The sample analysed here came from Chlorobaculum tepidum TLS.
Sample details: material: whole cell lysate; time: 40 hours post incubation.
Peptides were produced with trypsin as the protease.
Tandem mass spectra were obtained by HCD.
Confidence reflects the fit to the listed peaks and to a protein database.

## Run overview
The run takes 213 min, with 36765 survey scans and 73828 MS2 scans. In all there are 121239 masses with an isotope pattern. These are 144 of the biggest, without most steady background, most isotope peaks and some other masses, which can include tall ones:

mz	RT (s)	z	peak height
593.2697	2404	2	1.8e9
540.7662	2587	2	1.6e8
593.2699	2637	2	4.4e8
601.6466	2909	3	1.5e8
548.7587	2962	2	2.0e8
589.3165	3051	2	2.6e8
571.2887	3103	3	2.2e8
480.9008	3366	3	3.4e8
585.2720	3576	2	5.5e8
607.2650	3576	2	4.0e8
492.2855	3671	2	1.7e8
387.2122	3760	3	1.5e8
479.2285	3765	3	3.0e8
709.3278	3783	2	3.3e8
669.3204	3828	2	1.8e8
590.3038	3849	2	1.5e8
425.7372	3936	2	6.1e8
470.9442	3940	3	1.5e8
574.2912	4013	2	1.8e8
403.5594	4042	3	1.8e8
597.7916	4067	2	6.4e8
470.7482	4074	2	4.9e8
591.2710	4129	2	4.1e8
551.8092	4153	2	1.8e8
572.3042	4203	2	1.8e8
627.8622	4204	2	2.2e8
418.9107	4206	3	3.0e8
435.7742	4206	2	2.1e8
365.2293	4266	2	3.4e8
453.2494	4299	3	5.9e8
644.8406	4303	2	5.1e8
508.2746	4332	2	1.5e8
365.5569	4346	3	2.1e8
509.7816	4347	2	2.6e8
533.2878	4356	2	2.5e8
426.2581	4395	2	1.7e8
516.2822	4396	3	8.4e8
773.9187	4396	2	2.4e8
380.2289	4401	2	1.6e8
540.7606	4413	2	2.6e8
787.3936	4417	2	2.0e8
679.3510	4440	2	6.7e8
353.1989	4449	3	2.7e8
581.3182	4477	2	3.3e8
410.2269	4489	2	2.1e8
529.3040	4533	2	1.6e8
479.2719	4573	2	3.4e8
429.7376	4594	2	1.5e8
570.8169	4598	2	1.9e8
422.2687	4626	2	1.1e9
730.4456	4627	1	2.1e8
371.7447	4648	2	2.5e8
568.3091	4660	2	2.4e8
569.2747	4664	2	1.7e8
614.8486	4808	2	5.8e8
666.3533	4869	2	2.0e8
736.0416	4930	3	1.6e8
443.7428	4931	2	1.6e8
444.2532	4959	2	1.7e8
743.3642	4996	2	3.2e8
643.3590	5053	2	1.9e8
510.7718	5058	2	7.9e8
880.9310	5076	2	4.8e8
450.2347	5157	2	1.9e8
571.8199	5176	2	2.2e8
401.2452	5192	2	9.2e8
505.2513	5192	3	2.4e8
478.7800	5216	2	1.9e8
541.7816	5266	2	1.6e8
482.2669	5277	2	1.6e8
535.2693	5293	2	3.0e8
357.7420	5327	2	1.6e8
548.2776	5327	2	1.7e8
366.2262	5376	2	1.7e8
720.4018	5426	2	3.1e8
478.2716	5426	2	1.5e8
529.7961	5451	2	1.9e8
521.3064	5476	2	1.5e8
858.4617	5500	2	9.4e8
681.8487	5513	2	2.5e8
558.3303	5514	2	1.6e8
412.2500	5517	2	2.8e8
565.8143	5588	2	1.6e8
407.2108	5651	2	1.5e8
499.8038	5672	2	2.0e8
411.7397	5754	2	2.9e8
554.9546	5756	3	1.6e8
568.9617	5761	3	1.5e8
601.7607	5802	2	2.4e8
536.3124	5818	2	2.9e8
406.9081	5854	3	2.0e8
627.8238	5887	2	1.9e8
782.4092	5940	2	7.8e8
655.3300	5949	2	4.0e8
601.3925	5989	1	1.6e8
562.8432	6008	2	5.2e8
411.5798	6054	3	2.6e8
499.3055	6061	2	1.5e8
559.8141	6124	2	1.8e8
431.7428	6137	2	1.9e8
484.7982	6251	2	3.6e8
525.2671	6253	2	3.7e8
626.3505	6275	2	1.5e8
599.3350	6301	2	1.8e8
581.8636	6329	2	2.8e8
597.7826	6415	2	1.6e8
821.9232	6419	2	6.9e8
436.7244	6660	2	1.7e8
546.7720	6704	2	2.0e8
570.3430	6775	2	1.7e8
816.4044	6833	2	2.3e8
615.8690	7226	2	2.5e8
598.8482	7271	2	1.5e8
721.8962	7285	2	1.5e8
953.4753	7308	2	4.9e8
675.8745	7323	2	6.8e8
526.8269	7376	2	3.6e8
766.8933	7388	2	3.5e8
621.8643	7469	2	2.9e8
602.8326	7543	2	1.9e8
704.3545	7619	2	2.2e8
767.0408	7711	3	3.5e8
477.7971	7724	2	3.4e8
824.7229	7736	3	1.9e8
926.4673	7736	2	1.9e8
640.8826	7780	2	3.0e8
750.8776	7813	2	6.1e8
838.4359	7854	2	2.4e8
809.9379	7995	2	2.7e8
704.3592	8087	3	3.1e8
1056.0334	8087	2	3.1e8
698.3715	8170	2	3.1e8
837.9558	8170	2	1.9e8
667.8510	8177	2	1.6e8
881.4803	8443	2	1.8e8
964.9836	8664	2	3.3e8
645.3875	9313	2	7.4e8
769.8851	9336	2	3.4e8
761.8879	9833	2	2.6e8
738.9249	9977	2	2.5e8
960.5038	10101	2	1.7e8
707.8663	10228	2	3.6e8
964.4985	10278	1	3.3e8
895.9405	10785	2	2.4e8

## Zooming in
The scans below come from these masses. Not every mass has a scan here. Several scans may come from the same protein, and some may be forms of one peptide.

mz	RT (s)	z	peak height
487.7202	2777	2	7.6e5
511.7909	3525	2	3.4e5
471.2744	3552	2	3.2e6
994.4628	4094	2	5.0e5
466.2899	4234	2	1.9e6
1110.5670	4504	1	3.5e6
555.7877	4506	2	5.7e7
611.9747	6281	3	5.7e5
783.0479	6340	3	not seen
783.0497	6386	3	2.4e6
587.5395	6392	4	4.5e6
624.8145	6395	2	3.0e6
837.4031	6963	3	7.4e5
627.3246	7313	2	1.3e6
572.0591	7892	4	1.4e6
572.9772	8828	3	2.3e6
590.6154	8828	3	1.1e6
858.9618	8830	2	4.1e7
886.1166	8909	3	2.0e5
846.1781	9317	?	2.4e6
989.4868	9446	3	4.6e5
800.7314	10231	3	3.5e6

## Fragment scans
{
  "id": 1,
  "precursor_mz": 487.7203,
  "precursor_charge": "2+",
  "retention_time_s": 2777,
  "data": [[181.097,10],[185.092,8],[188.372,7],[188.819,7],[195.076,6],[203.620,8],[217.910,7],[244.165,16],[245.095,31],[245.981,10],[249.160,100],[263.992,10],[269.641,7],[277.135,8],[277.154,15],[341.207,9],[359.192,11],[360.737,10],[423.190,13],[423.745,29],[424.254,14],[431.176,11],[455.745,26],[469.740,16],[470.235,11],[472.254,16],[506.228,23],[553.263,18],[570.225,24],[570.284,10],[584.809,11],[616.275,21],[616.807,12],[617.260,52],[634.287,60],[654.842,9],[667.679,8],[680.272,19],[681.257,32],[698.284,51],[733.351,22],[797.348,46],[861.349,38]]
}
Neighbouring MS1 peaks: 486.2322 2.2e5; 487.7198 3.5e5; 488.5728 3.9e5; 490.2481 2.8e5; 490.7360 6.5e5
Marked peaks: 423.19 is y3+; 570.23 is y4+; 698.28 is y5+; 861.35 is y6+; 431.18 is y6++; 277.15 is b2+; 359.19 is y3-CH4SO+; 506.23 is y4-CH4SO+; 634.29 is y5-CH4SO+; 680.27 is y5-H2O+; 681.26 is y5-NH3+; 797.35 is y6-CH4SO+; 249.16 is a2+
Top candidate: LYQM(ox)M(ox)EK (confident)

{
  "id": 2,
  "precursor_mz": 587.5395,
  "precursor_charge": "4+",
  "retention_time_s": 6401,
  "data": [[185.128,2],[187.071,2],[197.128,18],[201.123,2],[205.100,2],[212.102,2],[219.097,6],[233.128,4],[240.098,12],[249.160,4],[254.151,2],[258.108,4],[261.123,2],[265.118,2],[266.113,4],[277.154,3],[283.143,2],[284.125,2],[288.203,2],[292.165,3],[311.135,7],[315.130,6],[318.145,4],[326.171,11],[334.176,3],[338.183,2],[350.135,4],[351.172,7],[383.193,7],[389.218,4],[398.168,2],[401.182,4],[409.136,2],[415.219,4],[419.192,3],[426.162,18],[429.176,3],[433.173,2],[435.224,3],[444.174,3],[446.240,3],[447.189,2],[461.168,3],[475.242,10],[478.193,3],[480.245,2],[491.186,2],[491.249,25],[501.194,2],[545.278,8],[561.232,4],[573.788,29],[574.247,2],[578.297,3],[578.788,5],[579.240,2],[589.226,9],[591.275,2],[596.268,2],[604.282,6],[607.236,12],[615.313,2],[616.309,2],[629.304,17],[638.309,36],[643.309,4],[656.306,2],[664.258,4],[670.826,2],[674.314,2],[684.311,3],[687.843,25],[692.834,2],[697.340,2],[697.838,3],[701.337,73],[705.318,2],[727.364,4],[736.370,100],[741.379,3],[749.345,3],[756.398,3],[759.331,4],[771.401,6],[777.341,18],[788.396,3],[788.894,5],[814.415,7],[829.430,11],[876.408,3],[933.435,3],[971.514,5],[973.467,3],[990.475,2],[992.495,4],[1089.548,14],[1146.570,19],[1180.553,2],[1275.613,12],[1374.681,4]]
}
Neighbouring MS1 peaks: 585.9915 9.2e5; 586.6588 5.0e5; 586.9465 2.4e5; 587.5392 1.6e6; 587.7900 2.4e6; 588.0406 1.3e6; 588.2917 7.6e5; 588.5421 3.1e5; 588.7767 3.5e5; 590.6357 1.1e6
Marked peaks: 338.18 is y2+; 475.24 is y3+; 604.28 is y4+; 701.34 is y5+; 351.17 is y5++; 829.43 is y6+; 415.22 is y6++; 992.50 is y7+; 1089.55 is y8+; 545.28 is y8++; 1146.57 is y9+; 573.79 is y9++; 1275.61 is y10+; 638.31 is y10++; 1374.68 is y11+; 687.84 is y11++; 736.37 is y12++; 491.25 is y12+++; 814.42 is y14++; 258.11 is b2+; 444.17 is b4+; 607.24 is b5+; 777.34 is b7+; 876.41 is b8+; 973.47 is b9+; 684.31 is y5-NH3+; 629.30 is y10-H2O++; 727.36 is y12-H2O++; 240.10 is b2-H2O+; 311.14 is b3-H2O+; 426.16 is b4-H2O+; 589.23 is b5-H2O+; 759.33 is b7-H2O+; 579.24 is a5+; 749.35 is a7+; 187.07 is int(AD); 197.13 is int(VP); 233.13 is int(PY-CO); 249.16 is int(YI-CO); 254.15 is int(GVP); 261.12 is int(PY); 266.11 is int(EGP-H2O); 277.15 is int(YI); 284.13 is int(EGP); 292.17 is int(YK); 315.13 is int(QAD); 318.15 is int(GPY); 326.17 is int(PVE); 334.18 is int(YIG); 350.14 is int(ADY); 383.19 is int(PVEG); 389.22 is int(PYK); 446.24 is int(GPYK); 447.19 is int(EGPY); 478.19 is int(QADY); 480.25 is int(PVEGP); 615.31 is int(PYKPE); 643.31 is int(PVEGPY)
Top candidate: EQADYIGVPVEGPYKPEHYR (confident)

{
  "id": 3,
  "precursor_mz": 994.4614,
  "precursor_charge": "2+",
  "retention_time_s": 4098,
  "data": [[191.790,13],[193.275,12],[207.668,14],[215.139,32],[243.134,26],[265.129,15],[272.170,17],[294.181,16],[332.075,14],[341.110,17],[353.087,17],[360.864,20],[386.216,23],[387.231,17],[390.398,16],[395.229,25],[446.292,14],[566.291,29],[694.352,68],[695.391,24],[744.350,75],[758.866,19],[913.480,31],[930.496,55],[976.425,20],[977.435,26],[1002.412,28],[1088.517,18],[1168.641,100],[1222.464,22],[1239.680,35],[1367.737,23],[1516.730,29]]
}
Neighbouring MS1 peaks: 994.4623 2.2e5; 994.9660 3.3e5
Marked peaks: 744.35 is y7+; 1088.52 is y10+; 1516.73 is y14+; 758.87 is y14++; 243.13 is b2+; 215.14 is a2+
Top candidate: IENDPSMLDKTPGNAEEK (possible)

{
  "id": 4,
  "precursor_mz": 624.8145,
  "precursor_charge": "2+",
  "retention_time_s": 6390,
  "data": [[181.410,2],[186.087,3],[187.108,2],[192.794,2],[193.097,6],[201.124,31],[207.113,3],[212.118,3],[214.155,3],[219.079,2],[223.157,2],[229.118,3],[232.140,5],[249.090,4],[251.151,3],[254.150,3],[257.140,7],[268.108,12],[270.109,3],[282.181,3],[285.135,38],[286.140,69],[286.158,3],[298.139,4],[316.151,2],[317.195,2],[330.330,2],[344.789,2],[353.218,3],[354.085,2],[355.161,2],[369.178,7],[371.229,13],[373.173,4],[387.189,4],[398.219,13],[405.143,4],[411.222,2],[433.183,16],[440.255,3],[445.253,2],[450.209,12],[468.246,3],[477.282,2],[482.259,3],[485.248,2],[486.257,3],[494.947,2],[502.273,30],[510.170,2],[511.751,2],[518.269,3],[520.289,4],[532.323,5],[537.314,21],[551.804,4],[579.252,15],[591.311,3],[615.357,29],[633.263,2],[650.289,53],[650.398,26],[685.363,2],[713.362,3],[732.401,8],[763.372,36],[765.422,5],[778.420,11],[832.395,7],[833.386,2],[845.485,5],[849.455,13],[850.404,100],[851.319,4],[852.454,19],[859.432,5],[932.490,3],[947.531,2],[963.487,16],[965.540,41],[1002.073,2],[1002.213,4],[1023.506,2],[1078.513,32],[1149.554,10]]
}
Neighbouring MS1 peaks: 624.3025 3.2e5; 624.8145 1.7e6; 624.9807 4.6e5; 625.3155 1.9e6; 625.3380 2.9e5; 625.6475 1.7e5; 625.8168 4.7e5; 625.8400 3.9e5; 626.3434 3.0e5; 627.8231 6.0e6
Marked peaks: 232.14 is y2+; 450.21 is y3+; 579.25 is y4+; 650.29 is y5+; 763.37 is y6+; 850.40 is y7+; 963.49 is y8+; 1078.51 is y9+; 1149.55 is y10+; 286.14 is b3+; 486.26 is b5+; 433.18 is y3-NH3+; 633.26 is y5-NH3+; 832.40 is y7-H2O+; 833.39 is y7-NH3+; 468.25 is b5-H2O+; 201.12 is int(IS); 229.12 is int(DI); 298.14 is int(DIS-H2O); 316.15 is int(DIS); 387.19 is int(ADIS); 405.14 is int(EW(diox)G)
Top candidate: VADISLAEW(diox)GR (probable)

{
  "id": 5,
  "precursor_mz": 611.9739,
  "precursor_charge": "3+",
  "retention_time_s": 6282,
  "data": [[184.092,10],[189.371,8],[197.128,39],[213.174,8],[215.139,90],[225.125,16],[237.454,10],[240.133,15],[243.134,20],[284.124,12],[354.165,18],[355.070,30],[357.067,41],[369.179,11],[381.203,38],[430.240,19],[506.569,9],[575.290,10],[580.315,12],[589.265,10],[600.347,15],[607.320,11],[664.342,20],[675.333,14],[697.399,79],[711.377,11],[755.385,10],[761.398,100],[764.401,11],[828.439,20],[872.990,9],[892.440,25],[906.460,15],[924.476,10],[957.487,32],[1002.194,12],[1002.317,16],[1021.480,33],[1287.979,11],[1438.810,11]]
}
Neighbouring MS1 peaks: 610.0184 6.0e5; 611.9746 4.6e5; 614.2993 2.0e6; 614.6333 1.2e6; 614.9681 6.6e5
Marked peaks: 607.32 is y5+; 664.34 is y6+; 761.40 is y7+; 381.20 is y7++; 892.44 is y8+; 1021.48 is y9+; 575.29 is y10++; 675.33 is y12++; 243.13 is b2+; 430.24 is y4-CH4SO+; 600.35 is y6-CH4SO+; 697.40 is y7-CH4SO+; 828.44 is y8-CH4SO+; 957.49 is y9-CH4SO+; 225.13 is b2-H2O+; 354.17 is b3-H2O+; 924.48 is b8-H2O+; 215.14 is a2+
Top candidate: EIEIAEKEMPGLM(ox)ATR (confident)

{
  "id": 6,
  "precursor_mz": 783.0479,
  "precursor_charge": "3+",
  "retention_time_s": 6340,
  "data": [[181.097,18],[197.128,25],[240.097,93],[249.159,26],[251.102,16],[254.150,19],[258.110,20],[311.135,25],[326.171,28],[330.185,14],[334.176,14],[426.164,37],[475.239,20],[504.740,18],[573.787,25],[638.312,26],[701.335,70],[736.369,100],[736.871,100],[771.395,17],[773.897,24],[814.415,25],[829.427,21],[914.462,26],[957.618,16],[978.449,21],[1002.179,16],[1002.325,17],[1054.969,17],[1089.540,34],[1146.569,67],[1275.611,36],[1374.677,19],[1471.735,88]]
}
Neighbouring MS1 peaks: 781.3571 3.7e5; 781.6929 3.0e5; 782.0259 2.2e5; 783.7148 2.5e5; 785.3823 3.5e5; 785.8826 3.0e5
Same neutral mass as scan 2, at another charge. Recurring here: scan 2's y8+, y9+, y9++, y10+, y10++, y11+, y12++ and y14++.
Marked peaks: 475.24 is y3+; 701.34 is y5+; 829.43 is y6+; 1089.54 is y8+; 1146.57 is y9+; 573.79 is y9++; 1275.61 is y10+; 638.31 is y10++; 1374.68 is y11+; 1471.74 is y12+; 736.37 is y12++; 814.42 is y14++; 258.11 is b2+; 240.10 is b2-H2O+; 311.14 is b3-H2O+; 426.16 is b4-H2O+; 197.13 is int(VP); 254.15 is int(GVP); 326.17 is int(PVE); 334.18 is int(YIG); 736.87 is y12++ isotope
Top candidate: EQADYIGVPVEGPYKPEHYR (confident)

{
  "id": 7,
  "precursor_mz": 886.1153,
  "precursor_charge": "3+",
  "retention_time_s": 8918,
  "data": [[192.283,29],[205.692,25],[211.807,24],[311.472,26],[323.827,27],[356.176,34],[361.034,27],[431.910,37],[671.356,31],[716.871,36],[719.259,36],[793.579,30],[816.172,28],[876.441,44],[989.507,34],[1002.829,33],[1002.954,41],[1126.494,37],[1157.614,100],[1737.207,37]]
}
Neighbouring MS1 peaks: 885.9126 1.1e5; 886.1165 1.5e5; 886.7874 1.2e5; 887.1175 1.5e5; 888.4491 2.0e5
Marked peaks: 876.44 is y8+; 989.51 is y9+; 1157.61 is y11+; 1126.49 is b9+
Top candidate: LYQM(ox)MEKGELLFPAINVNDSVTK (unlikely); or LYQMM(ox)EKGELLFPAINVNDSVTK (unlikely)

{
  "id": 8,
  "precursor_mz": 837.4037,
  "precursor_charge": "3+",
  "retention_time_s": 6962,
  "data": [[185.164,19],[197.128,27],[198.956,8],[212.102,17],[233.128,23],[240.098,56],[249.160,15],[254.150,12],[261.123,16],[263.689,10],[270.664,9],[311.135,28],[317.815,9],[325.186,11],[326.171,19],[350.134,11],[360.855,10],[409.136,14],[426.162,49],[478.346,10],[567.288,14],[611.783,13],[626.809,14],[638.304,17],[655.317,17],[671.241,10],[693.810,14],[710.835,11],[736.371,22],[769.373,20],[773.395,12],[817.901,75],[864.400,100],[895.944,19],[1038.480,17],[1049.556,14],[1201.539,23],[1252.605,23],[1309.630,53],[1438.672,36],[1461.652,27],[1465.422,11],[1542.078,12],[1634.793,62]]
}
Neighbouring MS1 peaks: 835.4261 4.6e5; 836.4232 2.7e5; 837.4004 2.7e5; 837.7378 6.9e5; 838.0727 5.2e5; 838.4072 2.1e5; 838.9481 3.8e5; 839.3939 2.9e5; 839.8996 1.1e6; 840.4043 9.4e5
Against scan 2, the neutral mass is about 163.06 Da heavier. Shifted by that mass, divided by the ion's charge: that scan's y3+ to 638.30 (y4+ here), y5+ to 864.40 (y6+ here), y8+ to 1252.61 (y9+ here), y8++ to 626.81 (y9++ here), y9+ to 1309.63 (y10+ here).
Marked peaks: 638.30 is y4+; 864.40 is y6+; 1252.61 is y9+; 626.81 is y9++; 1309.63 is y10+; 655.32 is y10++; 1438.67 is y11+; 769.37 is y12++; 1634.79 is y13+; 817.90 is y13++; 895.94 is y15++; 710.84 is y11-H2O++; 240.10 is b2-H2O+; 311.14 is b3-H2O+; 426.16 is b4-H2O+; 197.13 is int(VP); 233.13 is int(PY-CO); 254.15 is int(GVP); 261.12 is int(PY); 326.17 is int(PVE); 350.13 is int(ADY)
Top candidate: EQADYIGVPVEGPYKPEHYRY (probable)

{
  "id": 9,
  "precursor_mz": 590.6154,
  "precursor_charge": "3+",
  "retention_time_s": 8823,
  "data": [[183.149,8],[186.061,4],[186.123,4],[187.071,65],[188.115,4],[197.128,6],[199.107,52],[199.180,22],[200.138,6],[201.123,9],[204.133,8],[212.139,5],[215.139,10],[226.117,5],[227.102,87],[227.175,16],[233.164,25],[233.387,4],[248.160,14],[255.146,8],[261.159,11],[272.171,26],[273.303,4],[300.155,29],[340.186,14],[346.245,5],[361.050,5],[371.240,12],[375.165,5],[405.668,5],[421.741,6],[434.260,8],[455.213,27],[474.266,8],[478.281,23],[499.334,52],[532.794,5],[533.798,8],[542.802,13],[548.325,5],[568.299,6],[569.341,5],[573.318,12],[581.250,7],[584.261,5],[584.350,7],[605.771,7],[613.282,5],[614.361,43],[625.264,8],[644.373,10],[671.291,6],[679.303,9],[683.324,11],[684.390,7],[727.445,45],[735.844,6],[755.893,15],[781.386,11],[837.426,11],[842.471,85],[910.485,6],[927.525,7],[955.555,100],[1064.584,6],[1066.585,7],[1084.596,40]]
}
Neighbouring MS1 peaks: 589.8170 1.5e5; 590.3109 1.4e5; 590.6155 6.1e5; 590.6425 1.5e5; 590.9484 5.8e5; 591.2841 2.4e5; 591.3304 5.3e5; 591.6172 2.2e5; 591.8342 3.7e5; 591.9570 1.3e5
Marked peaks: 248.16 is y2+; 434.26 is y4+; 605.77 is y11++; 679.30 is y12++; 735.84 is y13++; 187.07 is b2+; 300.16 is b3+
Top candidate: GELLFPAINVNDSVTK + an iron(III) ion in place of three protons (+52.911 Da) (site open) (possible)

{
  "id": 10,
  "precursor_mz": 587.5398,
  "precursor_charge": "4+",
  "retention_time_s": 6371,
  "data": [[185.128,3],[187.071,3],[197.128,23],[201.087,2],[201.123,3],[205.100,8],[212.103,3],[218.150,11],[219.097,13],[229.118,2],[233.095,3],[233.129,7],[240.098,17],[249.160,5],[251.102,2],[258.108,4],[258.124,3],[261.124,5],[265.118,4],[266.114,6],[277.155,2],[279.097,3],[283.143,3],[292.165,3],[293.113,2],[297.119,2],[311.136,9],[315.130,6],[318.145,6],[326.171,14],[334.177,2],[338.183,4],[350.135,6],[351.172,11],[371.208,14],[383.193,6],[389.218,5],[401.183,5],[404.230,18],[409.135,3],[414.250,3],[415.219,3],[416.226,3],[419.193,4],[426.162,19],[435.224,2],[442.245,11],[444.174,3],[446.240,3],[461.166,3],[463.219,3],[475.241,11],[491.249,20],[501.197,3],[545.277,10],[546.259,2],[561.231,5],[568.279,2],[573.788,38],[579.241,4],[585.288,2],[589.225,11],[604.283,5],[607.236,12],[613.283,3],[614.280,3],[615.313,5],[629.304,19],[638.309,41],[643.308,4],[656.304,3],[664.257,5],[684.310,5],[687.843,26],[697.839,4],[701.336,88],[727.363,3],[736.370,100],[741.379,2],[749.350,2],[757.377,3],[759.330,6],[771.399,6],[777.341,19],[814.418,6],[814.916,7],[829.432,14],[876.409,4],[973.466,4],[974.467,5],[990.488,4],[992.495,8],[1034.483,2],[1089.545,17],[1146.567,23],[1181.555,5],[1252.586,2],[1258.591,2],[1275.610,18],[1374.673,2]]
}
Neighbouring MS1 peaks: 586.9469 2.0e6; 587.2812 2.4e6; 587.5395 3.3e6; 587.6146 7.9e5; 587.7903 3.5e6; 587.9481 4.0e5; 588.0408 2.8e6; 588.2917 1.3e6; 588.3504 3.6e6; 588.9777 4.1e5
Same precursor as scan 2. The peaks in common include that scan's y9++, y10+, y10++, y11+, y11++, y12++, y12+++ and y14++.
Marked peaks: 338.18 is y2+; 475.24 is y3+; 604.28 is y4+; 701.34 is y5+; 351.17 is y5++; 829.43 is y6+; 415.22 is y6++; 992.50 is y7+; 1089.55 is y8+; 545.28 is y8++; 1146.57 is y9+; 573.79 is y9++; 1275.61 is y10+; 638.31 is y10++; 1374.67 is y11+; 687.84 is y11++; 736.37 is y12++; 491.25 is y12+++; 814.42 is y14++; 258.11 is b2+; 444.17 is b4+; 607.24 is b5+; 777.34 is b7+; 876.41 is b8+; 973.47 is b9+; 1258.59 is b12+; 684.31 is y5-NH3+; 629.30 is y10-H2O++; 727.36 is y12-H2O++; 240.10 is b2-H2O+; 311.14 is b3-H2O+; 426.16 is b4-H2O+; 589.23 is b5-H2O+; 759.33 is b7-H2O+; 579.24 is a5+; 749.35 is a7+; 187.07 is int(AD); 197.13 is int(VP); 201.12 is int(VE-CO); 229.12 is int(VE); 233.13 is int(PY-CO); 249.16 is int(YI-CO); 251.10 is int(DY-CO); 261.12 is int(PY); 277.16 is int(YI); 279.10 is int(DY); 292.17 is int(YK); 315.13 is int(QAD); 318.15 is int(GPY); 326.17 is int(PVE); 334.18 is int(YIG); 350.14 is int(ADY); 383.19 is int(PVEG); 389.22 is int(PYK); 446.24 is int(GPYK); 463.22 is int(ADYI); 615.31 is int(PYKPE); 643.31 is int(PVEGPY); 814.92 is y14++ isotope
Top candidate: EQADYIGVPVEGPYKPEHYR (confident)

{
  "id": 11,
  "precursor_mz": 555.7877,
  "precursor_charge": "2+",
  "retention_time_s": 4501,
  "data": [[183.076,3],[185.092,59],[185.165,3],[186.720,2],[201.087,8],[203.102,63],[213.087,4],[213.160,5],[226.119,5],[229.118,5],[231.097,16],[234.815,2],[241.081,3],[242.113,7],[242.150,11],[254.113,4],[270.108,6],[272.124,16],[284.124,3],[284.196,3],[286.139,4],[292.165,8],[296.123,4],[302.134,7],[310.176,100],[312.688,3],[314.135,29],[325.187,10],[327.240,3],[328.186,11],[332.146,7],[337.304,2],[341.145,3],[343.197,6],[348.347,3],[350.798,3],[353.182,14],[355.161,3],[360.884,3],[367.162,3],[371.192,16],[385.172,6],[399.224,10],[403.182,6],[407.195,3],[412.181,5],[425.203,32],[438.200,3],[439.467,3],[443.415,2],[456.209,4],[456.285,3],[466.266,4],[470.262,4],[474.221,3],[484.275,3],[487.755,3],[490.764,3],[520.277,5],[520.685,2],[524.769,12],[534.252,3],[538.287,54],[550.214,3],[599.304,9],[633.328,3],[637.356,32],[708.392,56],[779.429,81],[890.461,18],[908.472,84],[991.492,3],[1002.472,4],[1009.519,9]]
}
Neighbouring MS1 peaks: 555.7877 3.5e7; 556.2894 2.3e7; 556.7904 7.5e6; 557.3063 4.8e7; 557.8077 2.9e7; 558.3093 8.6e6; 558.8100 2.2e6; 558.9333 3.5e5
Marked peaks: 310.18 is y2+; 425.20 is y3+; 538.29 is y4+; 637.36 is y5+; 708.39 is y6+; 779.43 is y7+; 908.47 is y8+; 1009.52 is y9+; 203.10 is b2+; 332.15 is b3+; 403.18 is b4+; 474.22 is b5+; 292.17 is y2-H2O+; 407.20 is y3-H2O+; 520.28 is y4-H2O+; 890.46 is y8-H2O+; 185.09 is b2-H2O+; 314.14 is b3-H2O+; 385.17 is b4-H2O+; 456.21 is b5-H2O+; 183.08 is int(EA-H2O); 185.17 is int(VL-CO); 201.09 is int(EA); 213.09 is int(TE-H2O); 213.16 is int(VL); 229.12 is int(LD); 231.10 is int(TE); 242.15 is int(AAV); 254.11 is int(EAA-H2O); 272.12 is int(EAA); 284.12 is int(TEA-H2O); 284.20 is int(AVL); 302.13 is int(TEA); 328.19 is int(VLD); 371.19 is int(EAAV); 399.22 is int(AVLD)
Top candidate: TTEAAVLDYK (confident)

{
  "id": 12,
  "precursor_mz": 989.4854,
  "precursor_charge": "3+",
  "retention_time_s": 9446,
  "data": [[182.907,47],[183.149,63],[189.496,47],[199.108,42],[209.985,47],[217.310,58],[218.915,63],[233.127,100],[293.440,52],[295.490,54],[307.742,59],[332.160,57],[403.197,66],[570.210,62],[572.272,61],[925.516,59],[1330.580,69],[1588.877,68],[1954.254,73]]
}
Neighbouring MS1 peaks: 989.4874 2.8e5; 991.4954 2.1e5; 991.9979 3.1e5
Marked peaks: nothing assigned
Top candidate: not identified

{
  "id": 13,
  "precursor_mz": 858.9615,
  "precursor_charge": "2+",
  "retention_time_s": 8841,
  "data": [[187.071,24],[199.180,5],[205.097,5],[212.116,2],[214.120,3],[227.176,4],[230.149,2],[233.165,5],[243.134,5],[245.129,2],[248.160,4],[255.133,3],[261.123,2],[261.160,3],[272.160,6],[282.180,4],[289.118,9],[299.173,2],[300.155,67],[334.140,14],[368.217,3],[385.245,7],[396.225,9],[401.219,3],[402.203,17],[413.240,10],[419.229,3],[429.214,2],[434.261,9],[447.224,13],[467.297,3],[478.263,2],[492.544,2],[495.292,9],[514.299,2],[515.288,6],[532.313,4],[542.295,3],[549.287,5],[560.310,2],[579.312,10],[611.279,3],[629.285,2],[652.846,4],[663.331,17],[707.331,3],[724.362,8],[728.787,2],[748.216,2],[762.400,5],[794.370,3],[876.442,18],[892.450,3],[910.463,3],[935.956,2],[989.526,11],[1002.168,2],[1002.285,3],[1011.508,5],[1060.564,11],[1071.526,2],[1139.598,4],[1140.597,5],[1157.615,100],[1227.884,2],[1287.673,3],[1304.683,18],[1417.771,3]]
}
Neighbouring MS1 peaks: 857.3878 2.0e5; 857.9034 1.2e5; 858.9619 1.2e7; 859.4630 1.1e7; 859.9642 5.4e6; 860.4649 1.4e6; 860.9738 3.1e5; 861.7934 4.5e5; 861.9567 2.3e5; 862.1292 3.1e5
Marked peaks: 248.16 is y2+; 434.26 is y4+; 549.29 is y5+; 663.33 is y6+; 762.40 is y7+; 876.44 is y8+; 989.53 is y9+; 1060.56 is y10+; 1157.62 is y11+; 579.31 is y11++; 1304.68 is y12+; 652.85 is y12++; 1417.77 is y13+; 187.07 is b2+; 300.16 is b3+; 413.24 is b4+; 560.31 is b5+; 230.15 is y2-H2O+; 1139.60 is y11-H2O+; 1140.60 is y11-NH3+; 542.30 is b5-H2O+; 272.16 is a3+; 385.25 is a4+; 532.31 is a5+; 199.18 is int(LL-CO); 214.12 is int(NV); 227.18 is int(LL); 233.17 is int(LF-CO); 243.13 is int(EL); 245.13 is int(FP); 261.16 is int(LF); 282.18 is int(PAI); 299.17 is int(AIN); 396.23 is int(PAIN); 495.29 is int(PAINV)
Top candidate: GELLFPAINVNDSVTK (confident)

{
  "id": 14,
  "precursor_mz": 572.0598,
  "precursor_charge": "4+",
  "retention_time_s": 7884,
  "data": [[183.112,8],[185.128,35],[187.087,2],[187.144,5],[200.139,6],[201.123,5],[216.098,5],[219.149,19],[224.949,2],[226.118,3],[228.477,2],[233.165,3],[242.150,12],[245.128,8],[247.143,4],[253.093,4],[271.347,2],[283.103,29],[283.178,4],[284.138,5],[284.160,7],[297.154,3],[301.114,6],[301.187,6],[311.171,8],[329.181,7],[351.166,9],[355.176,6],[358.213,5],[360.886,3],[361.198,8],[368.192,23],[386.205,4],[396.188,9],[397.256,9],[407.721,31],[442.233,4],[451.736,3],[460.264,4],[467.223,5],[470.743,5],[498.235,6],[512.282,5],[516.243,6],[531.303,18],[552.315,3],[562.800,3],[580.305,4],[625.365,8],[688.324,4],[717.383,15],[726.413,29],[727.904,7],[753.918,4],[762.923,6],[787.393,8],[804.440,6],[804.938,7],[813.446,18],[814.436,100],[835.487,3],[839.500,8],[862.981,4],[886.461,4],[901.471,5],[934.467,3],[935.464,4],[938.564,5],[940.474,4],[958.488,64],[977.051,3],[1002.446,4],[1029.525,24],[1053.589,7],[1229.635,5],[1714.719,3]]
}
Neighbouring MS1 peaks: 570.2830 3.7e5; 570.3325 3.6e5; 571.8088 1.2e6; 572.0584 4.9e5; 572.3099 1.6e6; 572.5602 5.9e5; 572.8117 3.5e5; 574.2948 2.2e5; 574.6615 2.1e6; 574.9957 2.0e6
Marked peaks: 397.26 is y3+; 512.28 is y4+; 625.37 is y5+; 726.41 is y6+; 839.50 is y7+; 938.56 is y8+; 1053.59 is y9+; 762.92 is y14++; 813.45 is y15++; 862.98 is y16++; 301.11 is b3+; 753.92 is y14-H2O++; 804.44 is y15-H2O++; 804.94 is y15-NH3++; 283.10 is b3-H2O+; 396.19 is b4-H2O+; 467.22 is int(TLDH)
Top candidate: EGNIFVTATGNKDVITLDHIK (confident)
Probable second peptide in the scan: LAGSPWAVWR (2+), giving 185.13 is b2+; 242.15 is b3+; 329.18 is b4+; 361.20 is y2+; 460.26 is y3+; 531.30 is y4+; 717.38 is y5+; 814.44 is y6+; 901.47 is y7+; 958.49 is y8+; 1029.53 is y9+

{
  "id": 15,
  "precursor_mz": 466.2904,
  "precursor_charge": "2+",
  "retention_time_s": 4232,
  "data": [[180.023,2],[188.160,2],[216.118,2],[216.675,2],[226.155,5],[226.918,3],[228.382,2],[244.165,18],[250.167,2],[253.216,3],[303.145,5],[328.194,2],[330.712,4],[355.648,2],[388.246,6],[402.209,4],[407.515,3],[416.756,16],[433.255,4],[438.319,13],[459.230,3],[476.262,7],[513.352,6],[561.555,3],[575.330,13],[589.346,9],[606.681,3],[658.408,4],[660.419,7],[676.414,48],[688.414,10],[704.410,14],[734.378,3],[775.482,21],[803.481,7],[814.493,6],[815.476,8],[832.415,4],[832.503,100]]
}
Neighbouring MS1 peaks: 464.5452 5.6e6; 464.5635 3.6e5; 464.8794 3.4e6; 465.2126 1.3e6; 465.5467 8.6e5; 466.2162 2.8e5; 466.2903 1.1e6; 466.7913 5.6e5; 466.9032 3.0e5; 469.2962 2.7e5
Marked peaks: 244.17 is y2+; 513.35 is y4+; 676.41 is y5+; 775.48 is y6+; 388.25 is y6++; 832.50 is y7+; 416.76 is y7++; 575.33 is b5+; 688.41 is b6+; 226.16 is y2-H2O+; 815.48 is y7-NH3+; 660.42 is a6+; 433.26 is int(YRL); 476.26 is int(GVYR)
Top candidate: VGVYRLPK (confident)

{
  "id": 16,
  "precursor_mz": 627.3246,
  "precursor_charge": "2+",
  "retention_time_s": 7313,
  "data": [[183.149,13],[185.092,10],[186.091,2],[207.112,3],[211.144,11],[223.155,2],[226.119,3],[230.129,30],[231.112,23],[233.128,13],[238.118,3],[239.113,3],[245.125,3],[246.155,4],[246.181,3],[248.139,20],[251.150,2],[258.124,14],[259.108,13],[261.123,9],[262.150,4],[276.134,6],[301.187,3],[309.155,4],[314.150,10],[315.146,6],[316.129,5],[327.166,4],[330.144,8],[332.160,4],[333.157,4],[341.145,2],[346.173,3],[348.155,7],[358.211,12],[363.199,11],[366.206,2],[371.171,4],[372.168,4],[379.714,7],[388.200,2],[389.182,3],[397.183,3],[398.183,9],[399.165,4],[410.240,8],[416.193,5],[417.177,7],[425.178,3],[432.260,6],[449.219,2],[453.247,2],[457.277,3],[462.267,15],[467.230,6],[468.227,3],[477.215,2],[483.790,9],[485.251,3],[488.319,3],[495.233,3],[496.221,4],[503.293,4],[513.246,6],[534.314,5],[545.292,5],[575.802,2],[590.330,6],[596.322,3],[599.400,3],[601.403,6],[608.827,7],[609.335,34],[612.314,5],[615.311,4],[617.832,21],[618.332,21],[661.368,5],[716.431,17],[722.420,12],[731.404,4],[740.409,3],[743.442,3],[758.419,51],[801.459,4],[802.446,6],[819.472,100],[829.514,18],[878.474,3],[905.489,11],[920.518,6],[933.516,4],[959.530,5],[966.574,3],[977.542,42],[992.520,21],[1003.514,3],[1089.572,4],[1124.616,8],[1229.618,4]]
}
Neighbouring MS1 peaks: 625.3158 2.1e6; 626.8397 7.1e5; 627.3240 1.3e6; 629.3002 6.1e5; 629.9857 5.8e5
Marked peaks: nothing assigned
Top candidate: unassigned
Several fragments fit a peptide of similar m/z: QFGTPLFVTSR (2+), giving 262.15 is y2+; 276.13 is b2+; 333.16 is b3+; 363.20 is y3+; 462.27 is y4+; 609.34 is y5+; 722.42 is y6+; 819.47 is y7+; 920.52 is y8+; 977.54 is y9+; 1124.62 is y10+

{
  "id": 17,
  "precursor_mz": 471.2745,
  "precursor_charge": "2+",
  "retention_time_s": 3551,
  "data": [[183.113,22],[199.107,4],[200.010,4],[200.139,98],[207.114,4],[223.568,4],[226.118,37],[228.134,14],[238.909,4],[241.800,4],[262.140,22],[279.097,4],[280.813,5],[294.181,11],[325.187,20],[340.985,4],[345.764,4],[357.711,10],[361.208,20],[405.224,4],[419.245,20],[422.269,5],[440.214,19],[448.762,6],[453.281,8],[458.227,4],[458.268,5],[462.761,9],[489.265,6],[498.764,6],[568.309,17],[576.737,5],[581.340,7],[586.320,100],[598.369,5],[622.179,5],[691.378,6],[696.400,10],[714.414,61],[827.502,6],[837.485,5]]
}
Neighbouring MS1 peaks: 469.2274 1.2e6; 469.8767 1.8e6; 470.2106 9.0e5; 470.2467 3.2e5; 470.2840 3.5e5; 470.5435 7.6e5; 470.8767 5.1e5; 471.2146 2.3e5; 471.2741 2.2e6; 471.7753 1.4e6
Marked peaks: 262.14 is y2+; 361.21 is y3+; 489.27 is y4+; 586.32 is y5+; 714.41 is y6+; 357.71 is y6++; 827.50 is y7+; 228.13 is b2+; 453.28 is b4+; 581.34 is b5+; 568.31 is y5-H2O+; 696.40 is y6-H2O+; 200.14 is a2+; 462.76 is precursor-NH3++; 226.12 is int(PQ); 325.19 is int(PQV); 440.21 is int(PQVD)
Top candidate: NIKPQVDK (confident)

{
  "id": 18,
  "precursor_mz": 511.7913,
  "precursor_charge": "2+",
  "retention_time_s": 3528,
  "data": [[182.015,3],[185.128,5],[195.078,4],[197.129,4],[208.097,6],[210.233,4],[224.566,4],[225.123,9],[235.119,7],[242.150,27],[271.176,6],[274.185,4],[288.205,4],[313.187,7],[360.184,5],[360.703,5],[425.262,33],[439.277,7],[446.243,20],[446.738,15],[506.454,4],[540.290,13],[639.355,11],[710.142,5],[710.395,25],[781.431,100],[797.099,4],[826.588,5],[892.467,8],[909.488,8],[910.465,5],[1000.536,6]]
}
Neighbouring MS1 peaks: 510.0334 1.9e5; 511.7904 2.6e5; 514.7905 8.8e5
Marked peaks: 288.21 is y2+; 425.26 is y3+; 540.29 is y4+; 639.36 is y5+; 710.40 is y6+; 781.43 is y7+; 909.49 is y8+; 242.15 is b2+; 313.19 is b3+; 271.18 is y2-NH3+; 892.47 is y8-NH3+; 446.24 is y8-H2O++; 446.74 is y8-NH3++; 225.12 is b2-NH3+
Top candidate: IQAAVDHLR (confident)

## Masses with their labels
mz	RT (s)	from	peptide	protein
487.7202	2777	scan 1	LYQM(ox)M(ox)EK	ahcY
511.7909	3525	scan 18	IQAAVDHLR	tRNA-dihydrouridine synthase (Q8KB61)
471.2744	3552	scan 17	NIKPQVDK	ahcY
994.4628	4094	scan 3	IENDPSMLDKTPGNAEEK (uncertain)	ahcY, if the peptide is right
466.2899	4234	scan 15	VGVYRLPK	ahcY
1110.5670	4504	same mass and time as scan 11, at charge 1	TTEAAVLDYK	ahcY
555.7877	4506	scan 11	TTEAAVLDYK	ahcY
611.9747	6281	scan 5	EIEIAEKEMPGLM(ox)ATR	ahcY
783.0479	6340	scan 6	EQADYIGVPVEGPYKPEHYR	ahcY
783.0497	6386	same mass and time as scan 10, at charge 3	EQADYIGVPVEGPYKPEHYR	ahcY
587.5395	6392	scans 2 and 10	EQADYIGVPVEGPYKPEHYR	ahcY
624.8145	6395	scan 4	VADISLAEW(diox)GR	ahcY
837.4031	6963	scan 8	EQADYIGVPVEGPYKPEHYRY	ahcY
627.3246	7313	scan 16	unassigned	-
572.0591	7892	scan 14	EGNIFVTATGNKDVITLDHIK	ahcY
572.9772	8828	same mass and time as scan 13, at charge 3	GELLFPAINVNDSVTK	ahcY
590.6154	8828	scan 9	GELLFPAINVNDSVTK plus an iron(III) ion in place of three protons (+52.911 Da), site not determined (only a guess)	ahcY, if the peptide is right
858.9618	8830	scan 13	GELLFPAINVNDSVTK	ahcY
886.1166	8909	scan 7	LYQM(ox)MEKGELLFPAINVNDSVTK (only a guess)	ahcY, if the peptide is right
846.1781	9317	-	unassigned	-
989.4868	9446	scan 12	unassigned	-
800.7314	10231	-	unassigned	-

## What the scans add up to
- Scans 1, 2, 4, 5, 6, 8, 10, 11, 13, 14, 15 and 17: 10 peptides of Adenosylhomocysteinase (ahcY, Q8KEG8). These scans cover residues 2-22, 24-39, 204-226, 308-328, 361-368, 420-427 and 451-471 of its 471 residues. Scans 3, 7 and 9 may belong here too.